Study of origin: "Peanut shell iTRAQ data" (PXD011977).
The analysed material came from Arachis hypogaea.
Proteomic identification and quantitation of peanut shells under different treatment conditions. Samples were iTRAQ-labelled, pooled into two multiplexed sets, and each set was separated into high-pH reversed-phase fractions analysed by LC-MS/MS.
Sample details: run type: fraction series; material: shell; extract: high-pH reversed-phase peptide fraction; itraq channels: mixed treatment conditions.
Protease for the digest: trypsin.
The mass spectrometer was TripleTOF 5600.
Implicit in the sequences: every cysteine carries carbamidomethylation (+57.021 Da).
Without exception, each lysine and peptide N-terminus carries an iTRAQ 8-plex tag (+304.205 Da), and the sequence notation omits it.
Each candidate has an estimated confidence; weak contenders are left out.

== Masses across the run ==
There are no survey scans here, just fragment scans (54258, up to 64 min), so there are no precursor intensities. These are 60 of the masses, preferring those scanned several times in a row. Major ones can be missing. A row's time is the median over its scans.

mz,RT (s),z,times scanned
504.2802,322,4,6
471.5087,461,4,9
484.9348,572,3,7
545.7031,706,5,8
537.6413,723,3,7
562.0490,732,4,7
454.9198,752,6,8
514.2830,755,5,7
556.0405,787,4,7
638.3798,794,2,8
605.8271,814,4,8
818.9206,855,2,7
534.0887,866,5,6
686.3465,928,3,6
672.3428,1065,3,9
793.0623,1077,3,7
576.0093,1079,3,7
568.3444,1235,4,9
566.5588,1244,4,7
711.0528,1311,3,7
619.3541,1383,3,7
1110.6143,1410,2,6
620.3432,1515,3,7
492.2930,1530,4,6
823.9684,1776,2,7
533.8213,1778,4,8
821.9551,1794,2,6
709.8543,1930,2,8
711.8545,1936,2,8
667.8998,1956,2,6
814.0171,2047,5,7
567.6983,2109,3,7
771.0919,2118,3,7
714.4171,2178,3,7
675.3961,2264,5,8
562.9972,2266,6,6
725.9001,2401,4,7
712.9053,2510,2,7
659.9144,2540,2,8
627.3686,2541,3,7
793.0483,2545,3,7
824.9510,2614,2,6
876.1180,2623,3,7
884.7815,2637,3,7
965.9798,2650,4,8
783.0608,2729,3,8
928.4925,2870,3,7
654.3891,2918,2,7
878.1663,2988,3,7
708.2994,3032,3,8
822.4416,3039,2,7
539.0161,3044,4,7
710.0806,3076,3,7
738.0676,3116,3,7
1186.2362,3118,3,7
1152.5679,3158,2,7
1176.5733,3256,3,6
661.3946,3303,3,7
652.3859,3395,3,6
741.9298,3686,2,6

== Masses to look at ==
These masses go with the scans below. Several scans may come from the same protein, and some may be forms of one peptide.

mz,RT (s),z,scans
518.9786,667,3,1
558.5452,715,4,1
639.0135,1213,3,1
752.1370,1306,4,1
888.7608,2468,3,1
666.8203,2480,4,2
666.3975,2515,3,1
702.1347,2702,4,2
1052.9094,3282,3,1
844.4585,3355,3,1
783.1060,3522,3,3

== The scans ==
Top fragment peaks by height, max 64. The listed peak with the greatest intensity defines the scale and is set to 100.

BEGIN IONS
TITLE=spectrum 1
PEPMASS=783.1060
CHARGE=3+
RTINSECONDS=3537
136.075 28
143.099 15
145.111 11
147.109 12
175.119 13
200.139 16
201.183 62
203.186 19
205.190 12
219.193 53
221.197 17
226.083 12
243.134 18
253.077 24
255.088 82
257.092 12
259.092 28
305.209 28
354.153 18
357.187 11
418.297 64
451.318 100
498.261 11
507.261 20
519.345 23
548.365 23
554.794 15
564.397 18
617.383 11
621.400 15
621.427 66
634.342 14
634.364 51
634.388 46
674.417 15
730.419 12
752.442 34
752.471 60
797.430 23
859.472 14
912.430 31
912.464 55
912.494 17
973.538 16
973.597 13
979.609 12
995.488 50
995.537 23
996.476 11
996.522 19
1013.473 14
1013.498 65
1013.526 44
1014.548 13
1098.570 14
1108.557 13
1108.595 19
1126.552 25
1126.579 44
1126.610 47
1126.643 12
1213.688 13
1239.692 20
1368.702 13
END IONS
Proposed peptides:
  LTDYDTLLENIMGLK: very strong, 99%
Source protein: CYTH domain-containing protein (Ahy_B01g056531, A0A445AZ07)
Annotated peaks:
mz,ion
136.075,immonium Y
243.134,internal LE
418.297,b1
451.318,y1
519.345,b2
564.397,y2
621.427,y3
634.364,b3
752.471,y4
797.430,b4
912.464,b5
979.609,y6
995.488,b6-H2O
1013.498,b6
1108.595,b7-H2O
1126.579,b7
1239.692,b8
1368.702,b9

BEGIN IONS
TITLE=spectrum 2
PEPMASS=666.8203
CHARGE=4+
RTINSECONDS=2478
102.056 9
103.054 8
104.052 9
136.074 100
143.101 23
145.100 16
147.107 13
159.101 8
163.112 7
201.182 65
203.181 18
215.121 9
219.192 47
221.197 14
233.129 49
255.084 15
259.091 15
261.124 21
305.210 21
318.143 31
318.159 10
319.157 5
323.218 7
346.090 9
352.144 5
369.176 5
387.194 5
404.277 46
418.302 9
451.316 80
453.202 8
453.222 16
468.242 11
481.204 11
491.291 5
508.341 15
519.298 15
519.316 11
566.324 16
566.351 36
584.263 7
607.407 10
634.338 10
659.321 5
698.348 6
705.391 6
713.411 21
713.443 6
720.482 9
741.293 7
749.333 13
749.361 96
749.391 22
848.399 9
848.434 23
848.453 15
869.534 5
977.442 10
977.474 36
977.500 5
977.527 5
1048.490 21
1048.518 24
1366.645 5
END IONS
Proposed peptides:
  VN(+0.98)DDVEAPYGYMEYFDK: very strong, 98%
Source protein: Bet v I/Major latex protein domain-containing protein (Ahy_A08g040444, A0A445BZL2)
Annotated peaks:
mz,ion
102.056,immonium E
104.052,immonium M
136.074,immonium Y
233.129,internal PY-CO
261.124,internal PY
346.090,internal N(+0.98)DD
404.277,b1
451.316,y1
519.316,b2
566.351,y2
634.338,b3
713.411,y3
741.293,internal PYGYME
749.361,b4
848.434,b5
977.474,b6
1048.518,b7

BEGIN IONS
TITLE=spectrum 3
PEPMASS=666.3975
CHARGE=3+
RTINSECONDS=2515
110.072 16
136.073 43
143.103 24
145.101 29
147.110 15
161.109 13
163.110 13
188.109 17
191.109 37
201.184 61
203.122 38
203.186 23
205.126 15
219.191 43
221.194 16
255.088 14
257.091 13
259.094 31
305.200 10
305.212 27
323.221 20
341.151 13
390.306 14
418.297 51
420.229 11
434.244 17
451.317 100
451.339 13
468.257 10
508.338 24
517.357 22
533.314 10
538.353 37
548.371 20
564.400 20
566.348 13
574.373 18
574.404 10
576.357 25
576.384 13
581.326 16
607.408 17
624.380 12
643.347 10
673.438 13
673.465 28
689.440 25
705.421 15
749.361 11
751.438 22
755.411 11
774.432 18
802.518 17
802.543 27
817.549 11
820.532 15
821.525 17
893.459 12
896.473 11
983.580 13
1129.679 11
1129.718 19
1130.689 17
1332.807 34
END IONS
Proposed peptides:
  LTGIIPDQFGSLK: very strong, 99%
Source protein: Leucine-rich repeat-containing N-terminal plant-type domain-containing protein (Ahy_A09g041847, A0A445BDY6)
Annotated peaks:
mz,ion
305.212,intact tag
390.306,a1
418.297,b1
451.317,y1
548.371,a3
564.400,y2
576.357,b3
689.440,b4
802.543,b5
983.580,y6

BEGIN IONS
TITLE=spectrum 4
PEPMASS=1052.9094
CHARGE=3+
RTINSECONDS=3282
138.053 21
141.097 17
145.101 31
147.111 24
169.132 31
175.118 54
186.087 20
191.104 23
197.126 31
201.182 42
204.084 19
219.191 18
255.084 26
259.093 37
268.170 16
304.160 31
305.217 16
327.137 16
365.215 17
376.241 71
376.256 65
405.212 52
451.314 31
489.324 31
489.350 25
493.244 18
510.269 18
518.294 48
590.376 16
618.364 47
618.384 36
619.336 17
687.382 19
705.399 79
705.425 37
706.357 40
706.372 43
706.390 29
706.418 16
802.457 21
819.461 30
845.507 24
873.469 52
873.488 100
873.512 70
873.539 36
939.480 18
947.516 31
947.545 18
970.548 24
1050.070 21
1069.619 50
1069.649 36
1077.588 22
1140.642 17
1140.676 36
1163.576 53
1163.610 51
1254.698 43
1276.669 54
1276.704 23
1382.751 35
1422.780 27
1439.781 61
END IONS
Proposed peptides:
  ALESPAPVANQGVITQLSEQISTLTER: very strong, 99%
Source protein: CYTH domain-containing protein (Ahy_B01g056531, A0A445AZ07)
Annotated peaks:
mz,ion
169.132,internal PV-CO
175.118,y1
186.087,internal AN
197.126,internal PV
304.160,y2
365.215,internal PAPV
376.256,b1
405.212,y3
489.324,b2
510.269,internal PVANQ
518.294,y4
590.376,a3
618.384,b3
619.336,y5
705.399,b4
706.372,y6
802.457,b5
819.461,y7
873.488,b6
947.516,y8
970.548,b7
1069.619,b8
1140.642,b9
1163.576,y10
1254.698,b10
1276.669,y11
1382.751,b11
1422.780,b12-NH3
1439.781,b12

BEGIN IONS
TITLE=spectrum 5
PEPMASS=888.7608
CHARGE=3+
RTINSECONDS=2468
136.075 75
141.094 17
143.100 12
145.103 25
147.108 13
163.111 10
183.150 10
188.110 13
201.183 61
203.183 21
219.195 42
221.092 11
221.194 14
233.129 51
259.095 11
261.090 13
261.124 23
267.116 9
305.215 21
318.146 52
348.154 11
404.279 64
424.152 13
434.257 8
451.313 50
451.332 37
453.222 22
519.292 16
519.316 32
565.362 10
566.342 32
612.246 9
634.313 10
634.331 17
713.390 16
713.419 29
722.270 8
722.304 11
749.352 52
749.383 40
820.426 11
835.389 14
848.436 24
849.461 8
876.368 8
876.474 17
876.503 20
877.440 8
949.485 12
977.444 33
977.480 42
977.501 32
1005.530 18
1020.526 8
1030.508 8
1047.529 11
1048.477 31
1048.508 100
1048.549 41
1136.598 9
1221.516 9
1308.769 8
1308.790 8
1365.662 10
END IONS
The same neutral mass as scan 2, in a different charge state and at about the same time. Recurring here: that scan's b3, b4, b5, b6, b7, y1, y2 and y3.
Proposed peptides:
  VN(+0.98)DDVEAPYGYMEYFDK: very strong, 99%
Source protein: Bet v I/Major latex protein domain-containing protein (Ahy_A08g040444, A0A445BZL2)
Annotated peaks:
mz,ion
136.075,immonium Y
305.215,intact tag
318.146,internal PYG
404.279,b1
424.152,internal YME
451.313,y1
519.316,b2
566.342,y2
612.246,internal PYGYM
634.331,b3
713.419,y3
749.352,b4
835.389,y11-H2O²⁺
848.436,b5
876.474,y4
977.480,b6
1005.530,y5
1030.508,b7-H2O
1048.508,b7
1365.662,b10

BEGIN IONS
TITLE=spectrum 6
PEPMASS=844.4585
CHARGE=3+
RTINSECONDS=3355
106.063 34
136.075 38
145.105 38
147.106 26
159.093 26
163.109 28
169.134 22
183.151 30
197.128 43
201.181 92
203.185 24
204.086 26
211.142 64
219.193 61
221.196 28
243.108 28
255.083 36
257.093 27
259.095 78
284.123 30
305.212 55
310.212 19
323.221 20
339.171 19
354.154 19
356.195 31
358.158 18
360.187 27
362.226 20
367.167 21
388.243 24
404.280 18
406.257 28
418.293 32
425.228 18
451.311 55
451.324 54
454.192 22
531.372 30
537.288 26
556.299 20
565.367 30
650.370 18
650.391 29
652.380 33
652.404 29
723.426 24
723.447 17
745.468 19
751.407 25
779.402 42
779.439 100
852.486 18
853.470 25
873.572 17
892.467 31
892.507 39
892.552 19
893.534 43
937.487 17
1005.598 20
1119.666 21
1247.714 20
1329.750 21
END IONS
Proposed peptides:
  TMLELLNQLDGFEASNK: very strong, 99%
Source protein: AAA+ ATPase domain-containing protein (Ahy_A04g021650, A0A445DL53)
Annotated peaks:
mz,ion
362.226,y4²⁺
406.257,b1
451.324,y1
565.367,y2
650.391,b3
652.404,y3
723.426,y4
779.439,b4
852.486,y5
892.507,b5
1005.598,b6
1119.666,b7
1247.714,b8

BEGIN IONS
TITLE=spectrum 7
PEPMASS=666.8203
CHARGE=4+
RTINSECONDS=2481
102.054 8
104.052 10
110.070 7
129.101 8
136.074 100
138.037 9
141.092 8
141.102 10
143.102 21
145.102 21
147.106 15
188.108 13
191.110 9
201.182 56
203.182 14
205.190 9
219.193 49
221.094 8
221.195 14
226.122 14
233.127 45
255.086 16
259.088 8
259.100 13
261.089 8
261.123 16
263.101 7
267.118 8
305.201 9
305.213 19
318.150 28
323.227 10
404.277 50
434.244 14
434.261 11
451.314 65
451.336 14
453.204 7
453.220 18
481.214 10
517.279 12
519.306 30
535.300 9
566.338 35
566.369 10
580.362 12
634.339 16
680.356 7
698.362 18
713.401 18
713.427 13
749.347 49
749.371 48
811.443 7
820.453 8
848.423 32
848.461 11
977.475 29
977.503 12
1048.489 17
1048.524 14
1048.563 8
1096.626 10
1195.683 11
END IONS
The same precursor as scan 2 and at about the same time. The peaks in common include scan 2's b3, b4, b5, b6, b7, y1, y2 and y3.
Proposed peptides:
  VN(+0.98)DDVEAPYGYMEYFDK: very strong, 99%
Source protein: Bet v I/Major latex protein domain-containing protein (Ahy_A08g040444, A0A445BZL2)
Annotated peaks:
mz,ion
102.054,immonium E
104.052,immonium M
136.074,immonium Y
305.213,intact tag
404.277,b1
451.314,y1
519.306,b2
566.338,y2
634.339,b3
713.401,y3
749.371,b4
848.423,b5
977.475,b6
1048.524,b7

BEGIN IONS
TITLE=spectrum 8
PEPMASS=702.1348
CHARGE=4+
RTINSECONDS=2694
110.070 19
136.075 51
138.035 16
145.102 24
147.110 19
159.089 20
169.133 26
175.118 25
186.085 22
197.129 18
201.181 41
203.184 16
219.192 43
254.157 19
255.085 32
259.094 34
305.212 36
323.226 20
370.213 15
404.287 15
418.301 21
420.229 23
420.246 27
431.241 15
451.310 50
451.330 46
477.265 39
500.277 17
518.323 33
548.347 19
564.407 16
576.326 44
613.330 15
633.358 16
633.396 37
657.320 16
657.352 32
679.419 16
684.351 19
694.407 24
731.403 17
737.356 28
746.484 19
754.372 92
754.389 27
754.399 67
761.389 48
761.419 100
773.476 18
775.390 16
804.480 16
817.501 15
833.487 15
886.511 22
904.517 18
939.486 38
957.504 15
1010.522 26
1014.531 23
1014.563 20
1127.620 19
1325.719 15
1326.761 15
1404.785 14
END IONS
Proposed peptides:
  DGVGQPVGIQALATALANAPPEQQR: strong, 90%
Source protein: Polyadenylate-binding protein (Ahy_A06g030930, A0A445CXW8)
Annotated peaks:
mz,ion
175.118,y1
370.213,internal GIQA
420.246,b1
431.241,y3
477.265,b2
548.347,a3
576.326,b3
633.358,b4
731.403,y14-H2O²⁺
737.356,y6-NH3
754.389,y6
761.419,b5
939.486,y8
1010.522,y9
1014.563,b8
1326.761,b11

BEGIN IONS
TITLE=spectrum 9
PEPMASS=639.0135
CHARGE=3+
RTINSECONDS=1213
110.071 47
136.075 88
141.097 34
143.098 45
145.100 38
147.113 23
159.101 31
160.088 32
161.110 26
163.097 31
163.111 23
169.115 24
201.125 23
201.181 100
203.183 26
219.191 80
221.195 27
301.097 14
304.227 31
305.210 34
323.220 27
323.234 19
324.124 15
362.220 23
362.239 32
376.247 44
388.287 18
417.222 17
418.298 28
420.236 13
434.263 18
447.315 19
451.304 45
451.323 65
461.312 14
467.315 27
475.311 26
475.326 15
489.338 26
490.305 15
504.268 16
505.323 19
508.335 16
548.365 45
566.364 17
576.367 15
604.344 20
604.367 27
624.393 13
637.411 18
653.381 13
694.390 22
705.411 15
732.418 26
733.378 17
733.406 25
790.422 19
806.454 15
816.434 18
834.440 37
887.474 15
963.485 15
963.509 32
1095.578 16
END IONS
Proposed peptides:
  LSIDDDMVSSPK: strong, 90%
Source protein: CYTH domain-containing protein (Ahy_B01g056531, A0A445AZ07)
Annotated peaks:
mz,ion
305.210,intact tag
418.298,b1
505.323,b2
548.365,y2
705.411,y4-NH3
963.485,b6

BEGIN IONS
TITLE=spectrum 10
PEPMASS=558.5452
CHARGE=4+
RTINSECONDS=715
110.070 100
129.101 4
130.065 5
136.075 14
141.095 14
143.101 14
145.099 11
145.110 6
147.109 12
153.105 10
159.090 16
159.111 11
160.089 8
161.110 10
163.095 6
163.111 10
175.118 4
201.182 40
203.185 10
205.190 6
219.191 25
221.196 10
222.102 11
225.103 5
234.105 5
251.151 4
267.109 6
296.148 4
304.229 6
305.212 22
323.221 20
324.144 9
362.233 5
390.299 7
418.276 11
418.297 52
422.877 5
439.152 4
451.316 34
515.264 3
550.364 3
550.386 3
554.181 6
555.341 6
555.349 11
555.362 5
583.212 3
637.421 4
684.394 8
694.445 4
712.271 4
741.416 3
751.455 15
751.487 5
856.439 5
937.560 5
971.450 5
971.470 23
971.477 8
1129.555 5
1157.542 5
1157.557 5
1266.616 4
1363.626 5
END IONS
Proposed peptides:
  LHEGDDWHSVGGSVK: very strong, 99%
Source protein: Bet v I/Major latex protein domain-containing protein (Ahy_A08g040444, A0A445BZL2)
Annotated peaks:
mz,ion
110.070,immonium H
159.090,immonium W
305.212,intact tag
390.299,a1
418.297,b1
451.316,y1
550.386,y2
555.362,b2
637.421,y3
684.394,b3
694.445,y4
741.416,b4
751.455,y5
856.439,b5
937.560,y7
971.477,b6
1129.555,a7
1157.557,b7
1363.626,b9-H2O

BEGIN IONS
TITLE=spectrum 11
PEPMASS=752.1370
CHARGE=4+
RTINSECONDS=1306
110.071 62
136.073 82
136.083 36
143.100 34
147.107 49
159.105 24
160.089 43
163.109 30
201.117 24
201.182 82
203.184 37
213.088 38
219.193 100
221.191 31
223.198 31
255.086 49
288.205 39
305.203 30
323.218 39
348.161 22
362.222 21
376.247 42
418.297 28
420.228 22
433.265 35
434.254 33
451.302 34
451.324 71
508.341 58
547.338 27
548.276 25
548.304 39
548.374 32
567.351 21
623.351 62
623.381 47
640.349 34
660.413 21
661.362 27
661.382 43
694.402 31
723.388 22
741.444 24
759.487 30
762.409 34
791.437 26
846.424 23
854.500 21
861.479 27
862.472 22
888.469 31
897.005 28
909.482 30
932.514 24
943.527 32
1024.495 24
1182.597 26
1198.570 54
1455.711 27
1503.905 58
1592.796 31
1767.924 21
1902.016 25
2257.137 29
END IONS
Proposed peptides:
  ATYTLNDDGTVHVLNETYAN(+0.98)GK: moderate, 75%
  something unlisted: very weak, 25%
Source protein: Lipocalin/cytosolic fatty-acid binding domain-containing protein (Ahy_B01g055214, A0A445AVM3), if the peptide is right
Annotated peaks:
mz,ion
110.071,immonium H
136.073,immonium Y
376.247,b1
451.324,y1
508.341,y2
623.351,y3
640.349,b3
694.402,y4
723.388,b4-H2O
846.424,b13²⁺
854.500,b5
1024.495,b16²⁺
1198.570,b8
1455.711,b11
1592.796,b12

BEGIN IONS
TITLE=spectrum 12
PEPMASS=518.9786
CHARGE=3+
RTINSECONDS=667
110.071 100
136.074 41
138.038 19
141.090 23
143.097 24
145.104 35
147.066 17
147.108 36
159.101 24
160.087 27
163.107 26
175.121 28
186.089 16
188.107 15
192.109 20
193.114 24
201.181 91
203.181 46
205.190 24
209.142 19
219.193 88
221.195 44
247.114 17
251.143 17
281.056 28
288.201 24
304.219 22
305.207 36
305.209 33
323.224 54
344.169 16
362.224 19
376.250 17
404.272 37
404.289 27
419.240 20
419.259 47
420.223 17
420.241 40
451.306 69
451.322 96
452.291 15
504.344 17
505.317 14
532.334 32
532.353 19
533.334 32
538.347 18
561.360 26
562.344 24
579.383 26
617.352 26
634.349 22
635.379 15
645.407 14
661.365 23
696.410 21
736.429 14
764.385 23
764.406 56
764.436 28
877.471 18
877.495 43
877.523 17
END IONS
Proposed peptides:
  VSGSELVQK: moderate, 70%
  something unlisted: very weak, 30%
Source protein: AAA+ ATPase domain-containing protein (Ahy_A04g021650, A0A445DL53), if the peptide is right
Annotated peaks:
mz,ion
404.289,b1
451.322,y1
562.344,y2-NH3
579.383,y2
617.352,b4-H2O
635.379,b4
764.406,b5
877.495,b6

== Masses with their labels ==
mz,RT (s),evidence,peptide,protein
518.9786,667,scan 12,VSGSELVQK (uncertain),"AAA+ ATPase domain-containing protein (A0A445DL53), if the peptide is right"
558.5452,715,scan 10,LHEGDDWHSVGGSVK,Bet v I/Major latex protein domain-containing protein (A0A445BZL2)
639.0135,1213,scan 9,LSIDDDMVSSPK,CYTH domain-containing protein (A0A445AZ07)
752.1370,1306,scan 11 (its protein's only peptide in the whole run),ATYTLNDDGTVHVLNETYAN(+0.98)GK (uncertain),"Lipocalin/cytosolic fatty-acid binding domain-containing protein (A0A445AVM3), if the peptide is right (rests on one peptide)"
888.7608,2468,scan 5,VN(+0.98)DDVEAPYGYMEYFDK,Bet v I/Major latex protein domain-containing protein (A0A445BZL2)
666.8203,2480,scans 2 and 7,VN(+0.98)DDVEAPYGYMEYFDK,Bet v I/Major latex protein domain-containing protein (A0A445BZL2)
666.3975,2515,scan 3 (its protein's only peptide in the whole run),LTGIIPDQFGSLK,Leucine-rich repeat-containing N-terminal plant-type domain-containing protein (A0A445BDY6) (rests on one peptide)
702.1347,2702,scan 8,DGVGQPVGIQALATALANAPPEQQR,Polyadenylate-binding protein (A0A445CXW8)
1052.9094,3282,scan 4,ALESPAPVANQGVITQLSEQISTLTER,CYTH domain-containing protein (A0A445AZ07)
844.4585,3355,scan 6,TMLELLNQLDGFEASNK,AAA+ ATPase domain-containing protein (A0A445DL53)
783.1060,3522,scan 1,LTDYDTLLENIMGLK,CYTH domain-containing protein (A0A445AZ07)

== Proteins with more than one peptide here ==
- Scans 1, 4 and 9: 3 peptides of CYTH domain-containing protein (Ahy_B01g056531, A0A445AZ07). These scans cover residues 118-132, 443-454 and 502-528 of its 673 residues.
- Scans 2, 5, 7 and 10: 2 peptides of Bet v I/Major latex protein domain-containing protein (Ahy_A08g040444, A0A445BZL2). These scans cover residues 43-57 and 207-223 of its 237 residues.